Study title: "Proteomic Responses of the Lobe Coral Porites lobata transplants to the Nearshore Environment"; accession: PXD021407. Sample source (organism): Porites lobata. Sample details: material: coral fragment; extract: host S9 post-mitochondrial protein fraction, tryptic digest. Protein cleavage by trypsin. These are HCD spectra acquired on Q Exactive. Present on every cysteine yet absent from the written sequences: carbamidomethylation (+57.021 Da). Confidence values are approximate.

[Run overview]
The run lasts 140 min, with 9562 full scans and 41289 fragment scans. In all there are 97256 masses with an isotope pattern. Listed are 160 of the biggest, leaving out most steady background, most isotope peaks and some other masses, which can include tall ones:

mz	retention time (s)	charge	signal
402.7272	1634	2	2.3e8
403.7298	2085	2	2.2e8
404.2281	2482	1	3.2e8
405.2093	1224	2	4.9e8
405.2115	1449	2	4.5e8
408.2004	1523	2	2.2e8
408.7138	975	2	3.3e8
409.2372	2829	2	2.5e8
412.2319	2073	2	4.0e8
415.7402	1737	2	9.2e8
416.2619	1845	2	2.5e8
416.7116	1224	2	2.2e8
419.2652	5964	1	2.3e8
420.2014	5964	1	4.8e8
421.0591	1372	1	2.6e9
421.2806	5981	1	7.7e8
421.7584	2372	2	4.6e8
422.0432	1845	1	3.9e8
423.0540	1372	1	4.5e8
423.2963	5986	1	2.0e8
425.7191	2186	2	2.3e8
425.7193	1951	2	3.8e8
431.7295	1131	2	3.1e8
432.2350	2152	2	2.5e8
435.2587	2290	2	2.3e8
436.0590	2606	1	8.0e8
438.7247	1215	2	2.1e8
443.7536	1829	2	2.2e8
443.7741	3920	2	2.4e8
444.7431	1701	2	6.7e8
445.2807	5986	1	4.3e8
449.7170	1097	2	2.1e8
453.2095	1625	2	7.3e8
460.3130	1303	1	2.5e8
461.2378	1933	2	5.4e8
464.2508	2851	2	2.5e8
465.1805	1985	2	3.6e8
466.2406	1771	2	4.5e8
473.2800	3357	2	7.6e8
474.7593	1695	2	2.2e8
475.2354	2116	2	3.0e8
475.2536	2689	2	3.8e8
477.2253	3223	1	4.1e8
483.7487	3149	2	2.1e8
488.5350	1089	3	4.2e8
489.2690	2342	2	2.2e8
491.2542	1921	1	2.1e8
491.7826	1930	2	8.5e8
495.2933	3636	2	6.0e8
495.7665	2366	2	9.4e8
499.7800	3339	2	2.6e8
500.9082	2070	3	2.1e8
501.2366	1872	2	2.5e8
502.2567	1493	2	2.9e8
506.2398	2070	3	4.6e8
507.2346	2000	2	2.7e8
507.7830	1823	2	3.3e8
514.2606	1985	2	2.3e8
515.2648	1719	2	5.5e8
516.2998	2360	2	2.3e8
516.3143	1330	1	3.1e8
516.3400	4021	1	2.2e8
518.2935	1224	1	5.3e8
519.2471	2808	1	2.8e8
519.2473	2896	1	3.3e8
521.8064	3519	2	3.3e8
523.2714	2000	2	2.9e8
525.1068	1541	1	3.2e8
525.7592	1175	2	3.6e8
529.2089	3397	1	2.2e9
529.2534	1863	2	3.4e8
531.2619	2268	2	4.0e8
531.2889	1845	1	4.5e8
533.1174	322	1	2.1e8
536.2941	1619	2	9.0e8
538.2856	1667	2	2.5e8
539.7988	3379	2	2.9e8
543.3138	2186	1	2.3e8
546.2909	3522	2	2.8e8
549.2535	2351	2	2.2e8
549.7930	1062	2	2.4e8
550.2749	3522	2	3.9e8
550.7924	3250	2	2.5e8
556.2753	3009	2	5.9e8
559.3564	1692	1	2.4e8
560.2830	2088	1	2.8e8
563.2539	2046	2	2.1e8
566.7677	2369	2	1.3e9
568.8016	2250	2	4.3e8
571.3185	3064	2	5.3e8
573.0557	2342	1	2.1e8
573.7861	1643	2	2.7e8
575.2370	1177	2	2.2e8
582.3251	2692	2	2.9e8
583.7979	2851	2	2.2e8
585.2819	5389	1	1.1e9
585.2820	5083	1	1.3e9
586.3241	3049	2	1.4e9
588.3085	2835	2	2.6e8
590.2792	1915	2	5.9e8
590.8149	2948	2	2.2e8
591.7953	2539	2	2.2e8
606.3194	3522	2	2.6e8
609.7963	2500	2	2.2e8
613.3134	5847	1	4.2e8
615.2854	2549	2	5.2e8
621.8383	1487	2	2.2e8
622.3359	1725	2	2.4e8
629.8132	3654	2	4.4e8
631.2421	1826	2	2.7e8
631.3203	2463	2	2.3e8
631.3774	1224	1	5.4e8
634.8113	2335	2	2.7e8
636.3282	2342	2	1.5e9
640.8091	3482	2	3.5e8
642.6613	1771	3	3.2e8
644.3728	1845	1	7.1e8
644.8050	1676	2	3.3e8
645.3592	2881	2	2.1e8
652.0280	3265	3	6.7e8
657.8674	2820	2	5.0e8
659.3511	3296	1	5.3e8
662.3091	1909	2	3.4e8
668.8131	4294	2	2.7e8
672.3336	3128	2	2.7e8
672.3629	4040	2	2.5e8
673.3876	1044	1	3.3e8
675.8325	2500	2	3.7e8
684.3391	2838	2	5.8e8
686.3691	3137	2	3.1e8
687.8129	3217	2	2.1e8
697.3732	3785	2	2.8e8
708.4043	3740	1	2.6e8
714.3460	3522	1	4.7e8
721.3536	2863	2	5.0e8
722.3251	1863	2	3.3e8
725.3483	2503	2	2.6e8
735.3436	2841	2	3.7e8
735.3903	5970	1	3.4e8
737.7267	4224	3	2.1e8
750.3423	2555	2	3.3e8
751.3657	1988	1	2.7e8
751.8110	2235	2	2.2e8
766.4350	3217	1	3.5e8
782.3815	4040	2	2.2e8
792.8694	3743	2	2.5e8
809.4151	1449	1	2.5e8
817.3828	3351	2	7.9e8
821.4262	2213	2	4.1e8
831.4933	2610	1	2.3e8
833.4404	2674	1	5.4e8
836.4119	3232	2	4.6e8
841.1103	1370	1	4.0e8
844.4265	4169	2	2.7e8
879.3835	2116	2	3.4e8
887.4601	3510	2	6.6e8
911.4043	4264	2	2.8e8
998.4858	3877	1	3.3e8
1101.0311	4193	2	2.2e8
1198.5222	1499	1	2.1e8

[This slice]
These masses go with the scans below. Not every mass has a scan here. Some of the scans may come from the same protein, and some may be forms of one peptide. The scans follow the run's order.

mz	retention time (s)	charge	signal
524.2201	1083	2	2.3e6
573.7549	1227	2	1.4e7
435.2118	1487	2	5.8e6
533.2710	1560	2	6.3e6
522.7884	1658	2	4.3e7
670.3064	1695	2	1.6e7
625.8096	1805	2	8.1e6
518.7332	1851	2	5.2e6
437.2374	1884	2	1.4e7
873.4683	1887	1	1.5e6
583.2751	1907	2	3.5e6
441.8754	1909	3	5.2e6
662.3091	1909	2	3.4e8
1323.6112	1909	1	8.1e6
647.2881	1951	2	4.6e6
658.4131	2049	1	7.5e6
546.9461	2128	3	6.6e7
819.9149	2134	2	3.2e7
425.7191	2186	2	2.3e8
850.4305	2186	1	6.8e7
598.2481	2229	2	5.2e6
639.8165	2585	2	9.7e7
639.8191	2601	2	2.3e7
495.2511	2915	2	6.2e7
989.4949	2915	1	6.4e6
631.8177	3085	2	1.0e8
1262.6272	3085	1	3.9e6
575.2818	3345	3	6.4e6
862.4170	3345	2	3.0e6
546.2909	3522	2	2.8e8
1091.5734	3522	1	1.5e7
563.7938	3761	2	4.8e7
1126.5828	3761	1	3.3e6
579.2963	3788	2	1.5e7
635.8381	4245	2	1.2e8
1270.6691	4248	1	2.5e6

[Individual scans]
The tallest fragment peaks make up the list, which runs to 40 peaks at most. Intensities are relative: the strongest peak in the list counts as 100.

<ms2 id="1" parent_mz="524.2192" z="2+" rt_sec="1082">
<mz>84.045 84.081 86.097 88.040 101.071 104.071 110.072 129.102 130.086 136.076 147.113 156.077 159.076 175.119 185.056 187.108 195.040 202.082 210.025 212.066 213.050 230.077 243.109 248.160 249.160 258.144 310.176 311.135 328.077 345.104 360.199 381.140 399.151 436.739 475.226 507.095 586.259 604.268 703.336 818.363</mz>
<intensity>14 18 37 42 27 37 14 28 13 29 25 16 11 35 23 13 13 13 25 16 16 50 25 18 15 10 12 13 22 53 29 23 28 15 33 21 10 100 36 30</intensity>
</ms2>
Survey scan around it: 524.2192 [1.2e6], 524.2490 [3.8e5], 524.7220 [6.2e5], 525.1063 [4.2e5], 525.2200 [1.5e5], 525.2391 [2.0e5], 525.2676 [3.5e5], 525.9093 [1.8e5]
What each peak is:
175.119 y1 +R
360.199 y3 +NA
475.226 y4 +D
604.268 y5 +E
703.336 y6 +V
818.363 y7 +D
230.077 b2 +DN
345.104 b3 +D
586.259 y5-H2O
212.066 b2-H2O
213.050 b2-NH3
328.077 b3-NH3
88.040 a1
202.082 a2
84.045 immonium E-H2O
ID: DNDVEDNAR
Reliability: confident, 99%
Lower-ranked matches: none
From: Protein disulfide-isomerase (PLOB_00012322, A0ABN8QYD3)

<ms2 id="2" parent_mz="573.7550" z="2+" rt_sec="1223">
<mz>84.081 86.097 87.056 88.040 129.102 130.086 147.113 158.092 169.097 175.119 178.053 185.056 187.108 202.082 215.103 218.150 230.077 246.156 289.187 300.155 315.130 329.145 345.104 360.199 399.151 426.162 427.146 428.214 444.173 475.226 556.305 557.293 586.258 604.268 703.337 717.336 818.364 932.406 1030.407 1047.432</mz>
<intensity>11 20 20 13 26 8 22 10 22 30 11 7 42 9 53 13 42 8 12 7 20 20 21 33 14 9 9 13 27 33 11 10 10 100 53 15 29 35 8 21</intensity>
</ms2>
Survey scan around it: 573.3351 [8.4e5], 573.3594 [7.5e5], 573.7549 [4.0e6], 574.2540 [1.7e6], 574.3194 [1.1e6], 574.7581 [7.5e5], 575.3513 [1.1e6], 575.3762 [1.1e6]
Compared with scan 1, this peptide measures about 99.07 Da heavier. The peaks in common include that scan's y1, y3, y4, y5, y6 and y7. Shifted by that mass: scan 1's b2 to 329.145 (b3 here), b3 to 444.173 (b4 here).
What each peak is:
175.119 y1 +R
246.156 y2 +A
360.199 y3 +N
475.226 y4 +D
604.268 y5 +E
703.337 y6 +V
818.364 y7 +D
932.406 y8 +N
1047.432 y9 +D
215.103 b2 +VD
329.145 b3 +N
444.173 b4 +D
158.092 y1-NH3
586.258 y5-H2O
1030.407 y9-NH3
426.162 b4-H2O
427.146 b4-NH3
187.108 a2
202.082 internal DN-CO
230.077 internal DN
345.104 internal DND
87.056 immonium N
88.040 immonium D
ID: VDNDVEDNAR
Reliability: confident, 99%
Lower-ranked matches: none
From: Protein disulfide-isomerase (PLOB_00012322, A0ABN8QYD3)

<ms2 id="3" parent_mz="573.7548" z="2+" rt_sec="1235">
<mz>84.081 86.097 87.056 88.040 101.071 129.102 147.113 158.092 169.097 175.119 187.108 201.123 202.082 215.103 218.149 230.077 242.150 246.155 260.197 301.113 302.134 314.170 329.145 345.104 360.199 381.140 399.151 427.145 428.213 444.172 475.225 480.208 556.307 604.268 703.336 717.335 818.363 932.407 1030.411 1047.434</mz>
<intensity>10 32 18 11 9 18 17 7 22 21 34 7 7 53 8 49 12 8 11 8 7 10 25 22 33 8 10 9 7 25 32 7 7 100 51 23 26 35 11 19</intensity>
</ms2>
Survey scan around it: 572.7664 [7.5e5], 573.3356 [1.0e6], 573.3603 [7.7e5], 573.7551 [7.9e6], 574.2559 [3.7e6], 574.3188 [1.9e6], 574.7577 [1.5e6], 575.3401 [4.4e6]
The same precursor as scan 2 and at about the same time. Recurring here: scan 2's y2, y3, y4, y5, y6, y7, y8 and y9.
What each peak is:
175.119 y1 +R
246.155 y2 +A
360.199 y3 +N
475.225 y4 +D
604.268 y5 +E
703.336 y6 +V
818.363 y7 +D
932.407 y8 +N
1047.434 y9 +D
215.103 b2 +VD
329.145 b3 +N
444.172 b4 +D
158.092 y1-NH3
1030.411 y9-NH3
427.145 b4-NH3
187.108 a2
202.082 internal DN-CO
230.077 internal DN
301.113 internal DNA
345.104 internal DND
87.056 immonium N
88.040 immonium D
ID: VDNDVEDNAR
Reliability: confident, 99%
Lower-ranked matches: none
From: Protein disulfide-isomerase (PLOB_00012322, A0ABN8QYD3)

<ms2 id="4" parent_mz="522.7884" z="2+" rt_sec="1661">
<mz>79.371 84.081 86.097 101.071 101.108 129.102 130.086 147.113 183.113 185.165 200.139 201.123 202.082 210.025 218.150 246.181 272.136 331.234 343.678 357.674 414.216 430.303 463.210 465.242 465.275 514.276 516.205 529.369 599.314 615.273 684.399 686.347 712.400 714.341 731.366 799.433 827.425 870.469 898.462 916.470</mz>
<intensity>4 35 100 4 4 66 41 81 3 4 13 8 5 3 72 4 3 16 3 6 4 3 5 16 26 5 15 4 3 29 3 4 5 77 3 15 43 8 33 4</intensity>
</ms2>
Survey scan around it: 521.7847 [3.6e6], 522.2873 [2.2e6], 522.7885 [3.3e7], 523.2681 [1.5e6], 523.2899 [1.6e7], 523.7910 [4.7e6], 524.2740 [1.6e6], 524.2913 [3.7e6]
What each peak is:
147.113 y1 +K
218.150 y2 +A
331.234 y3 +I
430.303 y4 +V
529.369 y5 +V
465.275 y8++ +RED
272.136 b2 +DR
516.205 b4 +ED
615.273 b5 +V
714.341 b6 +V
357.674 b6++
827.425 b7 +I
414.216 b7++
898.462 b8 +A
129.102 y1-H2O
130.086 y1-NH3
200.139 y2-H2O
201.123 y2-NH3
686.347 a6
799.433 a7
870.469 a8
514.276 p-NH3++
84.081 immonium K-NH3
86.097 immonium L/I
101.108 immonium K
ID: DREDVVIAK
Reliability: confident, 99%
Lower-ranked matches: none
From: Protein disulfide-isomerase (PLOB_00012322, A0ABN8QYD3)

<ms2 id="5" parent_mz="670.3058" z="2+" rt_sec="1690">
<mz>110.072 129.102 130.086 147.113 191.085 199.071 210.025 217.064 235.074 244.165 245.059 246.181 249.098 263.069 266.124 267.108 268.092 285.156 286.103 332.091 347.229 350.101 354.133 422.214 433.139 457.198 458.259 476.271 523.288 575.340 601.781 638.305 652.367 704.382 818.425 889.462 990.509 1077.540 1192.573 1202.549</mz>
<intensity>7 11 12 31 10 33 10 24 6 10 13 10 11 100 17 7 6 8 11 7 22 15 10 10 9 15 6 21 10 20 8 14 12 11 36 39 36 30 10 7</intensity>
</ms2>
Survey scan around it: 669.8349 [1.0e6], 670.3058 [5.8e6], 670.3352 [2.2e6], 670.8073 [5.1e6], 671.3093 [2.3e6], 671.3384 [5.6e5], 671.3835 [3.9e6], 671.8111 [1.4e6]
What each peak is:
147.113 y1 +K
246.181 y2 +V
347.229 y3 +T
476.271 y4 +E
575.340 y5 +V
704.382 y6 +E
818.425 y7 +N
889.462 y8 +A
990.509 y9 +T
1077.540 y10 +S
1192.573 y11 +D
263.069 b2 +M(ox)D
350.101 b3 +S
129.102 y1-H2O
130.086 y1-NH3
458.259 y4-H2O
199.071 b2-CH4SO
245.059 b2-H2O
286.103 b3-CH4SO
332.091 b3-H2O
433.139 b4-H2O
235.074 a2
638.305 p-CH4SO++
ID: M(ox)DSTANEVETVK
Reliability: confident, 99%
Lower-ranked matches: none
From: Protein disulfide-isomerase (PLOB_00012322, A0ABN8QYD3)

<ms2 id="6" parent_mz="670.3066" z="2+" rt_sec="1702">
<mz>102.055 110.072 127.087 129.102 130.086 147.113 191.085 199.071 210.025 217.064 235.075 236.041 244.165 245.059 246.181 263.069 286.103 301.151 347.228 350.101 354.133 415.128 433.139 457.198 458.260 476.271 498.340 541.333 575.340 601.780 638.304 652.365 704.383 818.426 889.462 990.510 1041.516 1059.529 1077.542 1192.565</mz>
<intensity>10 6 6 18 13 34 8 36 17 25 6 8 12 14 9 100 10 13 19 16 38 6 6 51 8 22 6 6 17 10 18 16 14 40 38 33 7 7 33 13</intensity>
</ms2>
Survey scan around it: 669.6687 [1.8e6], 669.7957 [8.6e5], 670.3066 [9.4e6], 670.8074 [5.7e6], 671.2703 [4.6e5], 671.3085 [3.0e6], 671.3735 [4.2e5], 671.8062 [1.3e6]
The same precursor as scan 5 and at about the same time. Recurring here: that scan's y4, y5, y6, y7, y8, y9, y10 and y11.
What each peak is:
147.113 y1 +K
246.181 y2 +V
347.228 y3 +T
476.271 y4 +E
575.340 y5 +V
704.383 y6 +E
818.426 y7 +N
889.462 y8 +A
990.510 y9 +T
1077.542 y10 +S
1192.565 y11 +D
263.069 b2 +M(ox)D
350.101 b3 +S
129.102 y1-H2O
130.086 y1-NH3
458.260 y4-H2O
1059.529 y10-H2O
199.071 b2-CH4SO
245.059 b2-H2O
286.103 b3-CH4SO
433.139 b4-H2O
235.075 a2
638.304 p-CH4SO++
102.055 immonium E
ID: M(ox)DSTANEVETVK
Reliability: confident, 99%
Lower-ranked matches: none
From: Protein disulfide-isomerase (PLOB_00012322, A0ABN8QYD3)

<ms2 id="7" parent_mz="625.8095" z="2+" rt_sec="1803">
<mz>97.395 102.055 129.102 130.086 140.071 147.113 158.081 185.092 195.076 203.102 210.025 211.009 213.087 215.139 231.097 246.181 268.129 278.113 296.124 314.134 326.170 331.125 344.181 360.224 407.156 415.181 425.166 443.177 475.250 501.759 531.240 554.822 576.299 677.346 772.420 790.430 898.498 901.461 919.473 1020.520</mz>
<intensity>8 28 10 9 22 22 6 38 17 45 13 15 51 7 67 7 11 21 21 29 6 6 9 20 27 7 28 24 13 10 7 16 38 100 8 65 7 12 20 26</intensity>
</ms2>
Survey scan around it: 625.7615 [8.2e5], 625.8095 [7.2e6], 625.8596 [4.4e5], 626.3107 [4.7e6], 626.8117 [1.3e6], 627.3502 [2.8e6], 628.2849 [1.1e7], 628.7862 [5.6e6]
What each peak is:
147.113 y1 +K
246.181 y2 +V
360.224 y3 +N
475.250 y4 +D
576.299 y5 +T
677.346 y6 +T
790.430 y7 +L
919.473 y8 +E
1020.520 y9 +T
231.097 b2 +ET
129.102 y1-H2O
130.086 y1-NH3
772.420 y7-H2O
901.461 y8-H2O
501.759 y9-H2O++
213.087 b2-H2O
314.134 b3-H2O
443.177 b4-H2O
102.055 a1
203.102 a2
215.139 internal LT
326.170 internal TEL-H2O
331.125 internal TDN
344.181 internal TEL
ID: ETTELTTDNVK
Reliability: confident, 99%
Lower-ranked matches: none
From: Protein disulfide-isomerase (PLOB_00012322, A0ABN8QYD3)

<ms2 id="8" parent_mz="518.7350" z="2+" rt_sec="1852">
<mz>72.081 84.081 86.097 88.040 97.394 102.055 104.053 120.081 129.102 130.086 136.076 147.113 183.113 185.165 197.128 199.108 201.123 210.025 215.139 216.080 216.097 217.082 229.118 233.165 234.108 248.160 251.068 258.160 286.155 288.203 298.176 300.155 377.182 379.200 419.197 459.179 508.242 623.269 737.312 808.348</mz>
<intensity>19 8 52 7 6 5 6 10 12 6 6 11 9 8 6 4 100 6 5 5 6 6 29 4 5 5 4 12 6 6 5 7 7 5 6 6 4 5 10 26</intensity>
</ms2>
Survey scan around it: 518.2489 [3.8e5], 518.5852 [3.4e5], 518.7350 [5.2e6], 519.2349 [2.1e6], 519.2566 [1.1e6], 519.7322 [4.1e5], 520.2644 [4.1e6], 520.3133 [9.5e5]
What each peak is:
147.113 y1 +K
248.160 y2 +T
379.200 y3 +M
508.242 y4 +E
623.269 y5 +D
737.312 y6 +N
808.348 y7 +A
229.118 b2 +DL
300.155 b3 +A
129.102 y1-H2O
130.086 y1-NH3
88.040 a1
201.123 a2
84.081 immonium K-NH3
86.097 immonium L/I
102.055 immonium E
104.053 immonium M
ID: DLANDEMTK
Reliability: confident, 99%
Lower-ranked matches: none
From: Protein disulfide-isomerase (PLOB_00012322, A0ABN8QYD3)

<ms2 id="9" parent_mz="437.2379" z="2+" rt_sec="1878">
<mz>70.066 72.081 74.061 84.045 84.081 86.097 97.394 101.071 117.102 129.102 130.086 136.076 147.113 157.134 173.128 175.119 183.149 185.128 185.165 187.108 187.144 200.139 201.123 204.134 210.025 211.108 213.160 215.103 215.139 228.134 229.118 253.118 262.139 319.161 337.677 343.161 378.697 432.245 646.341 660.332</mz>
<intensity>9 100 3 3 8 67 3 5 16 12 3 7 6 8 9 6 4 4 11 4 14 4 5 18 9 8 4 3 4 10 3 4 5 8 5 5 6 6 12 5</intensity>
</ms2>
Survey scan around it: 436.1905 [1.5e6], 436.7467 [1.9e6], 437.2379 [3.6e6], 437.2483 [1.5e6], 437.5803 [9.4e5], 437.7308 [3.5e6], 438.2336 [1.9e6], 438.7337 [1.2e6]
What each peak is:
147.113 y1 +K
204.134 y2 +G
319.161 y3 +D
432.245 y4 +L
646.341 y6 +DV
228.134 b2 +VQ
343.161 b3 +D
129.102 y1-H2O
130.086 y1-NH3
187.108 y2-NH3
378.697 y7-H2O++
211.108 b2-NH3
200.139 a2
185.165 internal VL-CO
201.123 internal LD-CO
213.160 internal VL
215.103 internal DV
229.118 internal LD
72.081 immonium V
84.045 immonium Q-NH3
84.081 immonium K-NH3
86.097 immonium L/I
101.071 immonium Q
ID: VQDVLDGK
Reliability: confident, 99%
Lower-ranked matches: none
From: Protein disulfide-isomerase (PLOB_00012322, A0ABN8QYD3)

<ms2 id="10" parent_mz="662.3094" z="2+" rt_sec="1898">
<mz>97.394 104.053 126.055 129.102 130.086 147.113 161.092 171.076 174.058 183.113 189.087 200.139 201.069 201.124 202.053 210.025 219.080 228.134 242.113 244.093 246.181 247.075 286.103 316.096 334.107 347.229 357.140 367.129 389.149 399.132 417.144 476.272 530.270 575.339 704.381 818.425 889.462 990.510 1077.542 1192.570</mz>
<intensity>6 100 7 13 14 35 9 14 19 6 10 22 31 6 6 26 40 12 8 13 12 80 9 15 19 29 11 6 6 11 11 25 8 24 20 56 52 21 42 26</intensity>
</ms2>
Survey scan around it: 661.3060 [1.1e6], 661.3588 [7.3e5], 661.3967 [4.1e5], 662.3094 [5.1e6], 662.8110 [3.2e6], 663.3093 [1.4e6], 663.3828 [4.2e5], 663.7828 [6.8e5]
Relative to scan 5, the neutral mass is about 15.99 Da lighter. Recurring here: scan 5's y4, y5, y6, y7, y8, y9, y10 and y11. Moved by the same mass: that scan's b2 to 247.075, b3 to 334.107.
What each peak is:
147.113 y1 +K
246.181 y2 +V
347.229 y3 +T
476.272 y4 +E
575.339 y5 +V
704.381 y6 +E
818.425 y7 +N
889.462 y8 +A
990.510 y9 +T
1077.542 y10 +S
1192.570 y11 +D
247.075 b2 +MD
334.107 b3 +S
129.102 y1-H2O
130.086 y1-NH3
530.270 y10-H2O++
316.096 b3-H2O
417.144 b4-H2O
219.080 a2
161.092 internal ST-CO
171.076 internal ST-H2O
183.113 internal TV-H2O
189.087 internal ST
201.124 internal TV
244.093 internal NE
104.053 immonium M
ID: MDSTANEVETVK
Reliability: confident, 99%
Lower-ranked matches: none
From: Protein disulfide-isomerase (PLOB_00012322, A0ABN8QYD3)

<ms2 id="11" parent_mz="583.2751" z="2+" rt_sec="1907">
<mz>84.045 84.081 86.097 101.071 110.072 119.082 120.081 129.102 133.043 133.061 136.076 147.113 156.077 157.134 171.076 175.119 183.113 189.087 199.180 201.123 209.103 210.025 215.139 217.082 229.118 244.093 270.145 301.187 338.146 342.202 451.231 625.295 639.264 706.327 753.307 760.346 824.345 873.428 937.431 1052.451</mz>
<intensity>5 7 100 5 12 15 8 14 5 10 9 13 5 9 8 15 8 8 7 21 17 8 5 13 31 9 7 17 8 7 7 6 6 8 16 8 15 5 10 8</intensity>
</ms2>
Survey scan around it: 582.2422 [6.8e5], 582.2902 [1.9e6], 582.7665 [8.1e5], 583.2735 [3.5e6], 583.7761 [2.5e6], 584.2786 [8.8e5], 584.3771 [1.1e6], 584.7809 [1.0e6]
What each peak is:
147.113 y1 +K
639.264 y5
753.307 y6 +N
824.345 y7 +A
937.431 y8 +L
1052.451 y9 +D
229.118 b2 +ID
342.202 b3 +L
129.102 y1-H2O
760.346 y7-CH4SO
873.428 y8-CH4SO
201.123 a2
84.045 immonium E-H2O
84.081 immonium K-NH3
86.097 immonium L/I
ID: IDLANDEM(ox)TK
Reliability: confident, 99%
Lower-ranked matches: none
From: Protein disulfide-isomerase (PLOB_00012322, A0ABN8QYD3)

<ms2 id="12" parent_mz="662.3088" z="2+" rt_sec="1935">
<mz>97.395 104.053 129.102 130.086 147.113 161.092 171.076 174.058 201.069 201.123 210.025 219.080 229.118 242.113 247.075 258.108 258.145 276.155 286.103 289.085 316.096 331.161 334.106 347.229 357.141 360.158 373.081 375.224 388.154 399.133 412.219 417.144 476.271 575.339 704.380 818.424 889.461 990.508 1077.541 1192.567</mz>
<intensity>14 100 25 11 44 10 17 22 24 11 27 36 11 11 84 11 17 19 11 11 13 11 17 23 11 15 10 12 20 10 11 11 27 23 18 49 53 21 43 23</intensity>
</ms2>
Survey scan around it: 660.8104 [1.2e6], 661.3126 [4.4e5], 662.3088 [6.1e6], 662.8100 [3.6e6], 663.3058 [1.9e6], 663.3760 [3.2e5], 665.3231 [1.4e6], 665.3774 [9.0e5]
Same precursor as scan 10. Shared peaks include that scan's y4, y5, y6, y7, y8, y9, y10 and y11.
What each peak is:
147.113 y1 +K
347.229 y3 +TV
476.271 y4 +E
575.339 y5 +V
704.380 y6 +E
818.424 y7 +N
889.461 y8 +A
990.508 y9 +T
1077.541 y10 +S
1192.567 y11 +D
247.075 b2 +MD
334.106 b3 +S
129.102 y1-H2O
130.086 y1-NH3
316.096 b3-H2O
417.144 b4-H2O
219.080 a2
201.123 internal TV
229.118 internal EV
104.053 immonium M
ID: MDSTANEVETVK
Reliability: confident, 99%
Lower-ranked matches: none
From: Protein disulfide-isomerase (PLOB_00012322, A0ABN8QYD3)

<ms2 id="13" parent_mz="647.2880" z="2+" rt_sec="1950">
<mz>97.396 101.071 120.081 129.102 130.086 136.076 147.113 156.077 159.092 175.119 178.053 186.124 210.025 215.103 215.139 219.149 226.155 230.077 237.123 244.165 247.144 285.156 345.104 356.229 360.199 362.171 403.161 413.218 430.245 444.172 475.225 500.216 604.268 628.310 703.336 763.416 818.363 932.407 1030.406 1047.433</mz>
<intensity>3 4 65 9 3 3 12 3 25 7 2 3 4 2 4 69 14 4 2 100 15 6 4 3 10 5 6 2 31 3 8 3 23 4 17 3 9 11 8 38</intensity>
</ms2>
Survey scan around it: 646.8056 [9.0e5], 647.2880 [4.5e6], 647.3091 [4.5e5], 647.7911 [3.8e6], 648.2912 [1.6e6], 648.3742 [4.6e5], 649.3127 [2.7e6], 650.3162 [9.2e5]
Relative to scan 2, the neutral mass is about 147.07 Da heavier. The peaks in common include scan 2's y1, y3, y4, y5, y6, y7, y8 and y9. Moved by the same mass: scan 2's b2 to 362.171 (b3 here).
What each peak is:
175.119 y1 +R
360.199 y3 +NA
475.225 y4 +D
604.268 y5 +E
703.336 y6 +V
818.363 y7 +D
932.407 y8 +N
1047.433 y9 +D
247.144 b2 +FV
362.171 b3 +D
1030.406 b9-H2O
219.149 a2
215.103 internal VD
230.077 internal DN
345.104 internal DND
444.172 internal VDND
120.081 immonium F
ID: FVDNDVEDNAR
Reliability: confident, 99%
Lower-ranked matches: none
From: Protein disulfide-isomerase (PLOB_00012322, A0ABN8QYD3)

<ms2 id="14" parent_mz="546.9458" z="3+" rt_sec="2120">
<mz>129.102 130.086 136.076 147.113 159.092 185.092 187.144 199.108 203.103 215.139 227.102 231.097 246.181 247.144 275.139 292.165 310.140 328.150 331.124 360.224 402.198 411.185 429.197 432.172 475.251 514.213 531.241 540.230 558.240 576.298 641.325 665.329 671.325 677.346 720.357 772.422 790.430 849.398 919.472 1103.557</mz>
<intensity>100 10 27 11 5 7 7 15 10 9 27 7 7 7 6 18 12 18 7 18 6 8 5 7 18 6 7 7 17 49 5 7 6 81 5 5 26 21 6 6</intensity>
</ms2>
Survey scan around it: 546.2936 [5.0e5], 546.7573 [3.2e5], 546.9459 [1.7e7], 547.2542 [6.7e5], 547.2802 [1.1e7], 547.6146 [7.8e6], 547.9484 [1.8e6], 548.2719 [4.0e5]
What each peak is: -
ID: unknown

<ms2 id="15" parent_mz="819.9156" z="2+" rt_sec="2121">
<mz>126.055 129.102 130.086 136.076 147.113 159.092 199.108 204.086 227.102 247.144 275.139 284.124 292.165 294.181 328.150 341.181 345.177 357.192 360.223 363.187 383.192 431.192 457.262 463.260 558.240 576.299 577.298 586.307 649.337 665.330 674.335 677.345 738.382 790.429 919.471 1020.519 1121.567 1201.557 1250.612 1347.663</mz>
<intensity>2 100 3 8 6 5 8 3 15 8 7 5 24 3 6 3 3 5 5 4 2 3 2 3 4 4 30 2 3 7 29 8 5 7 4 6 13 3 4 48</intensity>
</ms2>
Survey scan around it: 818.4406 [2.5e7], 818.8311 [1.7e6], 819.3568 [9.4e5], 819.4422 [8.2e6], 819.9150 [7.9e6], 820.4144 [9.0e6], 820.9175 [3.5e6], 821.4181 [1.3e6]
What each peak is: -
ID: unassigned

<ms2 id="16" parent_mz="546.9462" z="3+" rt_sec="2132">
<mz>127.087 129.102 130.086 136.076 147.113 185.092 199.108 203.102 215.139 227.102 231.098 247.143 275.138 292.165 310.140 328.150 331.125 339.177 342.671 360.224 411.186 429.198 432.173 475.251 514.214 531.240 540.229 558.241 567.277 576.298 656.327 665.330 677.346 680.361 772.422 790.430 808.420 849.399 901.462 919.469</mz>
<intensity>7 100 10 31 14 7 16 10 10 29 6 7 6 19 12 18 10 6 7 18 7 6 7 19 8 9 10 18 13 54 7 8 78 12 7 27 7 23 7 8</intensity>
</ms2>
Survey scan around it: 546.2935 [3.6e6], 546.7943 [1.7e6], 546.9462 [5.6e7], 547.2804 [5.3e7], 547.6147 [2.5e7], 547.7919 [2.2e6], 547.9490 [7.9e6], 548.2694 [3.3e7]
What each peak is: -
ID: no peptide assigned

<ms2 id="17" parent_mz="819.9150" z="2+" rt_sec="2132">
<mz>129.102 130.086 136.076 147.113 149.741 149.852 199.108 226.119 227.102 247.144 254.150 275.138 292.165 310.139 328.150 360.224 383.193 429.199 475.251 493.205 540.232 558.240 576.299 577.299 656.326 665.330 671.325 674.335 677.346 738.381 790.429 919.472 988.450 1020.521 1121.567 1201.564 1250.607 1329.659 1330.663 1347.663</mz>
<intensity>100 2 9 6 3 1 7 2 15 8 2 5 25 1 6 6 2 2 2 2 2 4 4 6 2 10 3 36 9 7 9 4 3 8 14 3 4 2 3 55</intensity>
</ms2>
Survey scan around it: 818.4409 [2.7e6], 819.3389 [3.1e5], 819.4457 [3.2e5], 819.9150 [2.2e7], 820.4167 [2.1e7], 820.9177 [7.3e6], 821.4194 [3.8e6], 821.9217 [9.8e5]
What each peak is: -
ID: no peptide assigned

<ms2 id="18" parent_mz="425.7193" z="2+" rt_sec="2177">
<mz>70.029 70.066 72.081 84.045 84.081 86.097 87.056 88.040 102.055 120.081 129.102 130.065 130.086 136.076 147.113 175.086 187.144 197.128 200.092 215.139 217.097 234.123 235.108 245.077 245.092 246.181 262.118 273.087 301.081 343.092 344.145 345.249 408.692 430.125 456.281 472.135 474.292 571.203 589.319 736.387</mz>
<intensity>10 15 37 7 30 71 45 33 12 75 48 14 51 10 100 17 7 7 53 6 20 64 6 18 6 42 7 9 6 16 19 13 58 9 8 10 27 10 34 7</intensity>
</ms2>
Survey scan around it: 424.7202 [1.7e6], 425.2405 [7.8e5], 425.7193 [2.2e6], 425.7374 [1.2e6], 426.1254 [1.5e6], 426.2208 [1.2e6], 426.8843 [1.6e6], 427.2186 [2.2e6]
What each peak is:
147.113 y1 +K
246.181 y2 +V
345.249 y3 +V
474.292 y4 +E
589.319 y5 +D
736.387 y6 +F
262.118 b2 +NF
129.102 y1-H2O
130.086 y1-NH3
456.281 y4-H2O
245.092 b2-NH3
87.056 a1
234.123 a2
245.077 internal DE
344.145 internal DEV
72.081 immonium V
84.045 immonium E-H2O
84.081 immonium K-NH3
88.040 immonium D
102.055 immonium E
120.081 immonium F
ID: NFDEVVK
Reliability: confident, 98%
Lower-ranked matches: none
From: Protein disulfide-isomerase (PLOB_00012322, A0ABN8QYD3)

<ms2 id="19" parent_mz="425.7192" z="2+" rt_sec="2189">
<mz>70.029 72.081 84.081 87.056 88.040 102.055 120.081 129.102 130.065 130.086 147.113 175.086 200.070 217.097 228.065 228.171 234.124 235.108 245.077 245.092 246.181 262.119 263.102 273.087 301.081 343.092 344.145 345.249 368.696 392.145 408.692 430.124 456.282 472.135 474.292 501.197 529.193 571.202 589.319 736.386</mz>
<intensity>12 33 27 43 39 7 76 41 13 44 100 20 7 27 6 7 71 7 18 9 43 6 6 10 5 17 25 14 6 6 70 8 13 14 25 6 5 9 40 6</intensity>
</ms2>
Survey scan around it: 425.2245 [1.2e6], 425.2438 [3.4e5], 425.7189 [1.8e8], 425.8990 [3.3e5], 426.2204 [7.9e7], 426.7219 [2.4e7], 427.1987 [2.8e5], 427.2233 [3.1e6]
Same precursor as scan 18 and at about the same time. The peaks in common include that scan's b2, y1, y2, y3, y4, y5 and y6.
What each peak is:
147.113 y1 +K
246.181 y2 +V
345.249 y3 +V
474.292 y4 +E
589.319 y5 +D
736.386 y6 +F
368.696 y6++
262.119 b2 +NF
129.102 y1-H2O
130.086 y1-NH3
228.171 y2-H2O
456.282 y4-H2O
245.092 b2-NH3
87.056 a1
234.124 a2
235.108 internal FD-CO
245.077 internal DE
263.102 internal FD
344.145 internal DEV
392.145 internal FDE
72.081 immonium V
84.081 immonium K-NH3
88.040 immonium D
102.055 immonium E
120.081 immonium F
ID: NFDEVVK
Reliability: confident, 98%
Lower-ranked matches: none
From: Protein disulfide-isomerase (PLOB_00012322, A0ABN8QYD3)

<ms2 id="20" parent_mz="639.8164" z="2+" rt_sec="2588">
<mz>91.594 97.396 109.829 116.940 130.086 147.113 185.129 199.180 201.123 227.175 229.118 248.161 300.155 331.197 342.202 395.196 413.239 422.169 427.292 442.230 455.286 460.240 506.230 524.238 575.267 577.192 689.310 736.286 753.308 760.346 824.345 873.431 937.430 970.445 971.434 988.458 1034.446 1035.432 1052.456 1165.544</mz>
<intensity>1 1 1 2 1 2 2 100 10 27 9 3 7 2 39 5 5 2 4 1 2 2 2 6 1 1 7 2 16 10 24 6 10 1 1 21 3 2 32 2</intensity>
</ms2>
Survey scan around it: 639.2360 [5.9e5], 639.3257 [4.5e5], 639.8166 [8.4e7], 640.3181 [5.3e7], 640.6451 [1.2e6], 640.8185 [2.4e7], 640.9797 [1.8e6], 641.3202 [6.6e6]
Compared with scan 11, the neutral mass is about 113.08 Da heavier. Recurring here: scan 11's y1, y6, y7, y8 and y9. Moved by the same mass: scan 11's b2 to 342.202 (b3 here), b3 to 455.286 (b4 here).
What each peak is:
147.113 y1 +K
248.161 y2 +T
395.196 y3 +M(ox)
524.238 y4 +E
753.308 y6 +ND
824.345 y7 +A
937.430 y8 +L
1052.456 y9 +D
1165.544 y10 +I
227.175 b2 +LI
342.202 b3 +D
455.286 b4 +L
130.086 y1-NH3
331.197 y3-CH4SO
460.240 y4-CH4SO
506.230 y4-H2O
575.267 y5-CH4SO
689.310 y6-CH4SO
736.286 y6-NH3
760.346 y7-CH4SO
873.431 y8-CH4SO
988.458 y9-CH4SO
1034.446 y9-H2O
1035.432 y9-NH3
199.180 a2
427.292 a4
185.129 internal LA
201.123 internal ID-CO
229.118 internal ID
300.155 internal DLA
413.239 internal IDLA
ID: LIDLANDEM(ox)TK
Reliability: confident, 99%
Lower-ranked matches: none
From: Protein disulfide-isomerase (PLOB_00012322, A0ABN8QYD3)

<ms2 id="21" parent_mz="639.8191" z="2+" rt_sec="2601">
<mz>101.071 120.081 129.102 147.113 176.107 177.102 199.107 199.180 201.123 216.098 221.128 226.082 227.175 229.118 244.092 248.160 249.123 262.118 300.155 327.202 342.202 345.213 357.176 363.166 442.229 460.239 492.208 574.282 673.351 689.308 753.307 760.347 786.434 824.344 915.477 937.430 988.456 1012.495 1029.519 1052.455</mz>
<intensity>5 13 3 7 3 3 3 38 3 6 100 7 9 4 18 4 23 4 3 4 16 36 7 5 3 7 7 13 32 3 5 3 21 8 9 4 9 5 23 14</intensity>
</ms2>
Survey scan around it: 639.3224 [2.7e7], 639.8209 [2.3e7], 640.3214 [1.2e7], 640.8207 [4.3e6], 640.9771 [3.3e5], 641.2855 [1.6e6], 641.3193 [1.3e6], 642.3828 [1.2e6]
Same precursor as scan 20 and at about the same time. The peaks in common include scan 20's b2, b3, y1, y2, y6, y7, y8 and y9.
What each peak is:
147.113 y1 +K
248.160 y2 +T
753.307 y6
824.344 y7 +A
937.430 y8 +L
1052.455 y9 +D
227.175 b2 +LI
342.202 b3 +D
129.102 y1-H2O
689.308 y6-CH4SO
760.347 y7-CH4SO
988.456 y9-CH4SO
199.180 a2
300.155 internal DLA
ID: LIDLANDEM(ox)TK
Reliability: fairly confident, 90%
Lower-ranked matches: none
From: Protein disulfide-isomerase (PLOB_00012322, A0ABN8QYD3)
Looks chimeric with: TFNEIVNDPTK, 2+, precursor 639.32. Ions: b2 249.123, y3 345.213, b3 363.166, y4 460.239, b4 492.208, y5 574.282, y6 673.351, y7 786.434, y8 915.477, y9 1029.519

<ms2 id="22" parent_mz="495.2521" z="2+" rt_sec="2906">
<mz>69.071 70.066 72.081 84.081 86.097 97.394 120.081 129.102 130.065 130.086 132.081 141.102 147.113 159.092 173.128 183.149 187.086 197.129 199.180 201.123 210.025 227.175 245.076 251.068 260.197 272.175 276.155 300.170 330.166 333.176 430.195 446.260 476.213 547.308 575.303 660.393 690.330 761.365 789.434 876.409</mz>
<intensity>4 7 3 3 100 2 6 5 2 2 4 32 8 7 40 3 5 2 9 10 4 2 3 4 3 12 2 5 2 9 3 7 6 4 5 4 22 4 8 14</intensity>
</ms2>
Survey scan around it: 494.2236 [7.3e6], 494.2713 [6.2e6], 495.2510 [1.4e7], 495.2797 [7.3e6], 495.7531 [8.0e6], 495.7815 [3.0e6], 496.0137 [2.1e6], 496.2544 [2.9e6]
What each peak is:
147.113 y1 +K
276.155 y2 +E
333.176 y3 +G
446.260 y4 +L
575.303 y5 +E
690.330 y6 +D
876.409 y7 +W
300.170 b2 +IW
129.102 y1-H2O
130.086 y1-NH3
430.195 y7-NH3++
272.175 a2
245.076 internal DE
84.081 immonium K-NH3
86.097 immonium L/I
159.092 immonium W
ID: IWDELGEK
Reliability: confident, 99%
Lower-ranked matches: none
From: Protein disulfide-isomerase (PLOB_00012322, A0ABN8QYD3)

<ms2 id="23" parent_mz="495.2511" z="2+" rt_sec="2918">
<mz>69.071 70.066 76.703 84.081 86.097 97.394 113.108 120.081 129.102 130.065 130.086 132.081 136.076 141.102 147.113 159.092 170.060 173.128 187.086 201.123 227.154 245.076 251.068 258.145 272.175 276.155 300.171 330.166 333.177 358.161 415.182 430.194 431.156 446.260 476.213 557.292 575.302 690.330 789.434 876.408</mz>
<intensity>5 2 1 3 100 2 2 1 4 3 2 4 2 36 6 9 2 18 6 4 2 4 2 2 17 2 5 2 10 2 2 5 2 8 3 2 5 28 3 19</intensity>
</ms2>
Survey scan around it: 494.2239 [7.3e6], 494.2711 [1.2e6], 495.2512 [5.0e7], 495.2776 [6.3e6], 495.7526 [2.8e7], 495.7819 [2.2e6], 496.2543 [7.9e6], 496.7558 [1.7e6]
The same precursor as scan 22 and at about the same time. The peaks in common include scan 22's b2, y1, y2, y3, y4, y5, y6 and y7.
What each peak is:
147.113 y1 +K
276.155 y2 +E
333.177 y3 +G
446.260 y4 +L
575.302 y5 +E
690.330 y6 +D
876.408 y7 +W
300.171 b2 +IW
129.102 y1-H2O
130.086 y1-NH3
258.145 y2-H2O
557.292 y5-H2O
430.194 y7-NH3++
272.175 a2
245.076 internal DE
358.161 internal DEL
415.182 internal DELG
431.156 internal WDE
84.081 immonium K-NH3
86.097 immonium L/I
159.092 immonium W
ID: IWDELGEK
Reliability: confident, 99%
Lower-ranked matches: none
From: Protein disulfide-isomerase (PLOB_00012322, A0ABN8QYD3)

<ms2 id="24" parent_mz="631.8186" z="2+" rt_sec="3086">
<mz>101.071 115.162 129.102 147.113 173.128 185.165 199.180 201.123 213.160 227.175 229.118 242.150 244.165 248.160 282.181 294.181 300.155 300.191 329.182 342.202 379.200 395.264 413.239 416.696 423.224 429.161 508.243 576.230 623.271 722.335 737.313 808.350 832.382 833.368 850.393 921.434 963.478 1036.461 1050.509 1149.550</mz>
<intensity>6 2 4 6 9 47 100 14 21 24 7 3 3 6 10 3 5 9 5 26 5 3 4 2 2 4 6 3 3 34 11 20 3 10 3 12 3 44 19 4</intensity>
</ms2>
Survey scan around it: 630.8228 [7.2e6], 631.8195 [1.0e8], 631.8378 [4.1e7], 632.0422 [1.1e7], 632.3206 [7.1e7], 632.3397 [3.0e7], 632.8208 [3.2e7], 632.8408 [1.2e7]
Relative to scan 20, the neutral mass is about 16.00 Da lighter. Shared peaks include scan 20's b2, b3, y1 and y2. Moved by the same mass: that scan's y3 to 379.200, y4 to 508.243, y6 to 737.313, y7 to 808.350, y8 to 921.434.
What each peak is:
147.113 y1 +K
248.160 y2 +T
379.200 y3 +M
508.243 y4 +E
623.271 y5 +D
737.313 y6 +N
808.350 y7 +A
921.434 y8 +L
1036.461 y9 +D
1149.550 y10 +I
227.175 b2 +LI
342.202 b3 +D
129.102 y1-H2O
199.180 a2
201.123 internal ID-CO
229.118 internal ID
300.155 internal DLA
413.239 internal IDLA
ID: LIDLANDEMTK
Reliability: confident, 99%
Lower-ranked matches: none
From: Protein disulfide-isomerase (PLOB_00012322, A0ABN8QYD3)

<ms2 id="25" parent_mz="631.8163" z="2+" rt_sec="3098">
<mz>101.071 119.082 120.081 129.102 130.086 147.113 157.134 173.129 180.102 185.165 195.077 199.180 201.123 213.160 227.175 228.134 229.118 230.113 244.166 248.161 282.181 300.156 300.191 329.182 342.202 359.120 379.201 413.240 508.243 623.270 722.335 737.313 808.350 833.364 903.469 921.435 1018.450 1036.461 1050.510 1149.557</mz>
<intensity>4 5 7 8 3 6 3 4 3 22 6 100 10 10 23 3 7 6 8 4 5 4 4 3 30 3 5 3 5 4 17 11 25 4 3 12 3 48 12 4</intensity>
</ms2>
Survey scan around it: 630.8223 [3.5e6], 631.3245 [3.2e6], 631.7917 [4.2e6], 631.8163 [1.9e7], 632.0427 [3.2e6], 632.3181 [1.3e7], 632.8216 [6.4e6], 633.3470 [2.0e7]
The same precursor as scan 24 and at about the same time. Shared peaks include that scan's y2, y3, y4, y5, y6, y7, y8 and y9.
What each peak is:
147.113 y1 +K
248.161 y2 +T
379.201 y3 +M
508.243 y4 +E
623.270 y5 +D
737.313 y6 +N
808.350 y7 +A
921.435 y8 +L
1036.461 y9 +D
227.175 b2 +LI
342.202 b3 +D
129.102 y1-H2O
130.086 y1-NH3
1018.450 y9-H2O
199.180 a2
201.123 internal ID-CO
229.118 internal ID
300.156 internal DLA
359.120 internal NDE
413.240 internal IDLA
ID: LIDLANDEMTK
Reliability: confident, 99%
Lower-ranked matches: none
From: Protein disulfide-isomerase (PLOB_00012322, A0ABN8QYD3)

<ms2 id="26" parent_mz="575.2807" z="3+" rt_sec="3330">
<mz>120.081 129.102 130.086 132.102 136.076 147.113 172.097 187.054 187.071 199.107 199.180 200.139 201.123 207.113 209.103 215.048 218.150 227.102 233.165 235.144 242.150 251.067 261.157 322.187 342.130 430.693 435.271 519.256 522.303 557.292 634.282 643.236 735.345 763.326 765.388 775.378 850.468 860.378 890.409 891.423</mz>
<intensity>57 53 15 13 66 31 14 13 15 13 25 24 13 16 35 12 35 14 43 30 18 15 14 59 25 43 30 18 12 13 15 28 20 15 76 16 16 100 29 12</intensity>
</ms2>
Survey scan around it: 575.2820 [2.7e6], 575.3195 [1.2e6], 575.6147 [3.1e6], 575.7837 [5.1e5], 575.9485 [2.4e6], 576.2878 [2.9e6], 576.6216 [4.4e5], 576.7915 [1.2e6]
What each peak is:
147.113 y1 +K
218.150 y2 +A
519.256 y4 +WD
634.282 y5 +D
763.326 y6 +E
860.378 y7 +P
430.693 y7++
209.103 b2 +AH
322.187 b3 +L
435.271 b4 +L
522.303 b5 +S
765.388 b7 +QD
129.102 y1-H2O
130.086 y1-NH3
200.139 y2-H2O
201.123 y2-NH3
187.071 internal DA
199.107 internal PE-CO
227.102 internal PE
342.130 internal PED
643.236 internal PEDWD
ID: AHLLSQDVPEDWDAK
Reliability: confident, 99%
Lower-ranked matches: none
From: Protein disulfide-isomerase (PLOB_00012322, A0ABN8QYD3)

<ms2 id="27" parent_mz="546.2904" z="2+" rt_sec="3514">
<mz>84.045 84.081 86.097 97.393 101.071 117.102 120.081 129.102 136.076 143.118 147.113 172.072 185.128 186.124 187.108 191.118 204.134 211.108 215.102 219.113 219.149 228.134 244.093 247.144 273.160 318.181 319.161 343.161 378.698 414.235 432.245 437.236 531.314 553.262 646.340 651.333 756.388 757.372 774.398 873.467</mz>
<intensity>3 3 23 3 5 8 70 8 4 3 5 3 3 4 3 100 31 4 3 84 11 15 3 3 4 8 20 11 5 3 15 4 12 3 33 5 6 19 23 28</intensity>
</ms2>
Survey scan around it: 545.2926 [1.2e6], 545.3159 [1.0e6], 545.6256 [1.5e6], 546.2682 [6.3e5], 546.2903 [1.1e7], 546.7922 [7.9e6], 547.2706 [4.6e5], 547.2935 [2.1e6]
Relative to scan 9, this peptide measures about 218.10 Da heavier. Recurring here: scan 9's y1, y2, y3, y4 and y6.
What each peak is:
147.113 y1 +K
204.134 y2 +G
319.161 y3 +D
432.245 y4 +L
531.314 y5 +V
646.340 y6 +D
774.398 y7 +Q
873.467 y8 +V
437.236 y8++
219.113 b2 +AF
318.181 b3 +V
129.102 y1-H2O
186.124 y2-H2O
187.108 y2-NH3
414.235 y4-H2O
757.372 y7-NH3
378.698 y7-H2O++
756.388 b7-NH3
191.118 a2
215.102 internal DV
219.149 internal FV-CO
228.134 internal VQ
244.093 internal QD
247.144 internal FV
343.161 internal VQD
84.045 immonium Q-NH3
84.081 immonium K-NH3
86.097 immonium L/I
101.071 immonium Q
120.081 immonium F
ID: AFVQDVLDGK
Reliability: confident, 99%
Lower-ranked matches: none
From: Protein disulfide-isomerase (PLOB_00012322, A0ABN8QYD3)

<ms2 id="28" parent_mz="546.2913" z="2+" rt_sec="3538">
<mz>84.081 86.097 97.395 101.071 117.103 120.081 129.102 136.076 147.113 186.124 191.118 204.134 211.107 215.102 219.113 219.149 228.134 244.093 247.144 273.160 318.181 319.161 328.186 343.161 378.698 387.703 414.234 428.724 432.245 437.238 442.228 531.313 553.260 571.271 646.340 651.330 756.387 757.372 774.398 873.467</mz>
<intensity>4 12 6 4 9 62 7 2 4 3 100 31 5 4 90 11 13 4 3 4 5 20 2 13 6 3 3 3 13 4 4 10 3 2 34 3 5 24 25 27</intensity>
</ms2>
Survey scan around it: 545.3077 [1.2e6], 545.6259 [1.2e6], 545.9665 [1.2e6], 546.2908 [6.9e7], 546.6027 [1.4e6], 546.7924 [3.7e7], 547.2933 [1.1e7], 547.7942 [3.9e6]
Same precursor as scan 27 and at about the same time. The peaks in common include scan 27's y2, y3, y4, y5, y6, y7, y8 and y8++.
What each peak is:
147.113 y1 +K
204.134 y2 +G
319.161 y3 +D
432.245 y4 +L
531.313 y5 +V
646.340 y6 +D
774.398 y7 +Q
387.703 y7++
873.467 y8 +V
437.238 y8++
219.113 b2 +AF
318.181 b3 +V
129.102 y1-H2O
186.124 y2-H2O
414.234 y4-H2O
757.372 y7-NH3
378.698 y7-H2O++
428.724 y8-NH3++
756.387 b7-NH3
191.118 a2
215.102 internal DV
219.149 internal FV-CO
228.134 internal VQ
244.093 internal QD
247.144 internal FV
328.186 internal DVL
343.161 internal VQD
442.228 internal VQDV
84.081 immonium K-NH3
86.097 immonium L/I
101.071 immonium Q
120.081 immonium F
ID: AFVQDVLDGK
Reliability: confident, 99%
Lower-ranked matches: none
From: Protein disulfide-isomerase (PLOB_00012322, A0ABN8QYD3)

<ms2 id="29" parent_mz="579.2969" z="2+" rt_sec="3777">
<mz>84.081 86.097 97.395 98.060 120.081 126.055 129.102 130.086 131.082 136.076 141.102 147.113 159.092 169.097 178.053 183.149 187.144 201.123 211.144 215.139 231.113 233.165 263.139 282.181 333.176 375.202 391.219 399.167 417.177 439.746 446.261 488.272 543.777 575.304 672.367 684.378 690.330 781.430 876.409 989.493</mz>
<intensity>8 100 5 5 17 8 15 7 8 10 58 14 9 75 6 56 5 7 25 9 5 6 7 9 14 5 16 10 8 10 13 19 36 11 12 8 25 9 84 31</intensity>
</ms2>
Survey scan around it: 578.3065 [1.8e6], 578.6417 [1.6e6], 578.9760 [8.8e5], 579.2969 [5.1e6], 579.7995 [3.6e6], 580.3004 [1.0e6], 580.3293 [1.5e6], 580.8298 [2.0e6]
Relative to scan 22, the neutral mass is about 168.09 Da heavier. Shared peaks include scan 22's y1, y3, y4, y5, y6 and y7.
What each peak is:
147.113 y1 +K
333.176 y3 +GE
446.261 y4 +L
575.304 y5 +E
690.330 y6 +D
876.409 y7 +W
989.493 y8 +I
543.777 y9++ +P
169.097 b2 +AP
282.181 b3 +I
129.102 y1-H2O
130.086 y1-NH3
141.102 a2
183.149 internal PI-CO
211.144 internal PI
84.081 immonium K-NH3
86.097 immonium L/I
159.092 immonium W
ID: APIWDELGEK
Reliability: confident, 99%
Lower-ranked matches: none
From: Protein disulfide-isomerase (PLOB_00012322, A0ABN8QYD3)

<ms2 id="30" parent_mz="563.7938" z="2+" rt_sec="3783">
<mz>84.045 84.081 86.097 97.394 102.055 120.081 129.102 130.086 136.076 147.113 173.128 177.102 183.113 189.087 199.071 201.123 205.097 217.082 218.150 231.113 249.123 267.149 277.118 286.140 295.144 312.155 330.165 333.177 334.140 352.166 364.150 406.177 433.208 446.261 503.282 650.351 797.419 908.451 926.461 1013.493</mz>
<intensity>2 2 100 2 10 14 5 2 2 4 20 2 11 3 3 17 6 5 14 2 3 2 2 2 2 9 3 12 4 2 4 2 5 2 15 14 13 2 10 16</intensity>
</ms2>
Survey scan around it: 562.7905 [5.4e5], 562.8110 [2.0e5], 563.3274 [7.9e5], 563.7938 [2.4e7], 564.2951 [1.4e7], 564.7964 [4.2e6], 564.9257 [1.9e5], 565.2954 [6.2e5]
What each peak is:
147.113 y1 +K
218.150 y2 +A
333.177 y3 +D
446.261 y4 +I
503.282 y5 +G
650.351 y6 +F
797.419 y7 +F
926.461 y8 +E
1013.493 y9 +S
201.123 b2 +IS
330.165 b3 +E
129.102 y1-H2O
130.086 y1-NH3
908.451 y8-H2O
183.113 b2-H2O
312.155 b3-H2O
173.128 a2
177.102 internal FG-CO
189.087 internal SE-CO
199.071 internal SE-H2O
205.097 internal FG
217.082 internal SE
249.123 internal EF-CO
267.149 internal FF-CO
277.118 internal EF
286.140 internal GID
295.144 internal FF
352.166 internal FFG
364.150 internal SEF
433.208 internal FGID
84.045 immonium E-H2O
84.081 immonium K-NH3
86.097 immonium L/I
102.055 immonium E
120.081 immonium F
ID: ISEFFGIDAK
Reliability: confident, 99%
Lower-ranked matches: none
From: Protein disulfide-isomerase (PLOB_00012322, A0ABN8QYD3)

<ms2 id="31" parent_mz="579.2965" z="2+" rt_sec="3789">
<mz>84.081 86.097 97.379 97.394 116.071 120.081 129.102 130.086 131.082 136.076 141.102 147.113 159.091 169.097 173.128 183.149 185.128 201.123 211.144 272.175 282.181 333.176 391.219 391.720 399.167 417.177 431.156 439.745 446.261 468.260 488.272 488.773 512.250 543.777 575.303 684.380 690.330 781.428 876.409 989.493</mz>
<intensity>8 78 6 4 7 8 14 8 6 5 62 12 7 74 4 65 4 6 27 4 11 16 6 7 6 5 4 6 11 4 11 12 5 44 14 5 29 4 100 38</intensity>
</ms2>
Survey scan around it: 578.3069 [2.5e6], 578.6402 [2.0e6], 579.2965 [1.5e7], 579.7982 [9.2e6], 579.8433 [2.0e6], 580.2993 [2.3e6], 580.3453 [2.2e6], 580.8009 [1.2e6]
Same precursor as scan 29 and at about the same time. Shared peaks include that scan's y1, y3, y4, y5, y6, y7, y8 and y9++.
What each peak is:
147.113 y1 +K
333.176 y3 +GE
446.261 y4 +L
575.303 y5 +E
690.330 y6 +D
876.409 y7 +W
989.493 y8 +I
543.777 y9++ +P
169.097 b2 +AP
282.181 b3 +I
468.260 b4 +W
129.102 y1-H2O
130.086 y1-NH3
141.102 a2
183.149 internal PI-CO
211.144 internal PI
431.156 internal WDE
512.250 internal PIWD
84.081 immonium K-NH3
86.097 immonium L/I
159.091 immonium W
ID: APIWDELGEK
Reliability: confident, 99%
Lower-ranked matches: none
From: Protein disulfide-isomerase (PLOB_00012322, A0ABN8QYD3)

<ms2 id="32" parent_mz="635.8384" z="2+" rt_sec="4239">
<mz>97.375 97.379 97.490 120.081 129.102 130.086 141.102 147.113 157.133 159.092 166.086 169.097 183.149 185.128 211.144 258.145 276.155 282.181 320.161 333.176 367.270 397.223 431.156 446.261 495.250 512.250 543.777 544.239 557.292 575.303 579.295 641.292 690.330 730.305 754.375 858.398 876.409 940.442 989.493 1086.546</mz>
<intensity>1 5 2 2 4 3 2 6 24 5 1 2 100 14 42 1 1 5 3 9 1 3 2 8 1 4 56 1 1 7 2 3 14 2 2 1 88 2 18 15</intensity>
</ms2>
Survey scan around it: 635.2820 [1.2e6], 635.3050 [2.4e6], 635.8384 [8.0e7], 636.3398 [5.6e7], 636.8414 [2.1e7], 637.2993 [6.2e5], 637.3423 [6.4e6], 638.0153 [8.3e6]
Relative to scan 29, the neutral mass is about 113.08 Da heavier. Shared peaks include that scan's y1, y3, y4, y5, y6, y7, y8 and y9++. Shifted by that mass: scan 29's b2 to 282.181 (b3 here).
What each peak is:
147.113 y1 +K
276.155 y2 +E
333.176 y3 +G
446.261 y4 +L
575.303 y5 +E
690.330 y6 +D
876.409 y7 +W
989.493 y8 +I
495.250 y8++
1086.546 y9 +P
543.777 y9++
579.295 y10++ +A
185.128 b2 +LA
282.181 b3 +P
129.102 y1-H2O
130.086 y1-NH3
258.145 y2-H2O
557.292 y5-H2O
858.398 y7-H2O
157.133 a2
141.102 internal AP-CO
169.097 internal AP
183.149 internal PI-CO
211.144 internal PI
397.223 internal PIW
431.156 internal WDE
512.250 internal PIWD
544.239 internal IWDE
641.292 internal PIWDE
754.375 internal PIWDEL
159.092 immonium W
ID: LAPIWDELGEK
Reliability: confident, 99%
Lower-ranked matches: none
From: Protein disulfide-isomerase (PLOB_00012322, A0ABN8QYD3)

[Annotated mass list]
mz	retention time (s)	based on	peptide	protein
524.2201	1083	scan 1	DNDVEDNAR	Protein disulfide-isomerase (A0ABN8QYD3)
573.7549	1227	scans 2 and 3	VDNDVEDNAR	Protein disulfide-isomerase (A0ABN8QYD3)
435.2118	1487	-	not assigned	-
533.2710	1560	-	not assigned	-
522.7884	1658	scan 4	DREDVVIAK	Protein disulfide-isomerase (A0ABN8QYD3)
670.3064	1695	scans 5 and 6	M(ox)DSTANEVETVK	Protein disulfide-isomerase (A0ABN8QYD3)
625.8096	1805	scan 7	ETTELTTDNVK	Protein disulfide-isomerase (A0ABN8QYD3)
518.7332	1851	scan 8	DLANDEMTK	Protein disulfide-isomerase (A0ABN8QYD3)
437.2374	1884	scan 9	VQDVLDGK	Protein disulfide-isomerase (A0ABN8QYD3)
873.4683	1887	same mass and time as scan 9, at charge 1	VQDVLDGK	Protein disulfide-isomerase (A0ABN8QYD3)
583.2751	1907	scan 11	IDLANDEM(ox)TK	Protein disulfide-isomerase (A0ABN8QYD3)
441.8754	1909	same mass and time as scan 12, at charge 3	MDSTANEVETVK	Protein disulfide-isomerase (A0ABN8QYD3)
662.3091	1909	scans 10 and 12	MDSTANEVETVK	Protein disulfide-isomerase (A0ABN8QYD3)
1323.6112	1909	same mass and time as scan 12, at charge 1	MDSTANEVETVK	Protein disulfide-isomerase (A0ABN8QYD3)
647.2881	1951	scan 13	FVDNDVEDNAR	Protein disulfide-isomerase (A0ABN8QYD3)
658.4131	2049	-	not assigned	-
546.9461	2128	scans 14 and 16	not assigned	-
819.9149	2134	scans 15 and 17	not assigned	-
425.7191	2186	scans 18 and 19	NFDEVVK	Protein disulfide-isomerase (A0ABN8QYD3)
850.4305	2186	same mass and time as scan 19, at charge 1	NFDEVVK	Protein disulfide-isomerase (A0ABN8QYD3)
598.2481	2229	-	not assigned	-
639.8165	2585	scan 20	LIDLANDEM(ox)TK	Protein disulfide-isomerase (A0ABN8QYD3)
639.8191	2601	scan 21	LIDLANDEM(ox)TK	Protein disulfide-isomerase (A0ABN8QYD3)
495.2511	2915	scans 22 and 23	IWDELGEK	Protein disulfide-isomerase (A0ABN8QYD3)
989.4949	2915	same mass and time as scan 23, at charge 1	IWDELGEK	Protein disulfide-isomerase (A0ABN8QYD3)
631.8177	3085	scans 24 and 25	LIDLANDEMTK	Protein disulfide-isomerase (A0ABN8QYD3)
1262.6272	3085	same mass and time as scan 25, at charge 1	LIDLANDEMTK	Protein disulfide-isomerase (A0ABN8QYD3)
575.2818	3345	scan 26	AHLLSQDVPEDWDAK	Protein disulfide-isomerase (A0ABN8QYD3)
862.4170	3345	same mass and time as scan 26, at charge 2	AHLLSQDVPEDWDAK	Protein disulfide-isomerase (A0ABN8QYD3)
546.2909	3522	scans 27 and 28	AFVQDVLDGK	Protein disulfide-isomerase (A0ABN8QYD3)
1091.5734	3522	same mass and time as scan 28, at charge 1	AFVQDVLDGK	Protein disulfide-isomerase (A0ABN8QYD3)
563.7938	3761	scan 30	ISEFFGIDAK	Protein disulfide-isomerase (A0ABN8QYD3)
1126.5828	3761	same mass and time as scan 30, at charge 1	ISEFFGIDAK	Protein disulfide-isomerase (A0ABN8QYD3)
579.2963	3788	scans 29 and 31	APIWDELGEK	Protein disulfide-isomerase (A0ABN8QYD3)
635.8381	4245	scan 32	LAPIWDELGEK	Protein disulfide-isomerase (A0ABN8QYD3)
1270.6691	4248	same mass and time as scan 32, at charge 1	LAPIWDELGEK	Protein disulfide-isomerase (A0ABN8QYD3)

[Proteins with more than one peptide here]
- Scans 1, 2, 3, 4, 5, 6, 7, 8, 9, 10, 11, 12, 13, 18, 19, 20, 21, 22, 23, 24, 25, 26, 27, 28, 29, 30, 31 and 32: 17 peptides of Protein disulfide-isomerase (PLOB_00012322, A0ABN8QYD3). These scans cover residues 291-311, 318-328, 332-352, 355-369, 378-384, 405-415 and 418-438 of its 524 residues.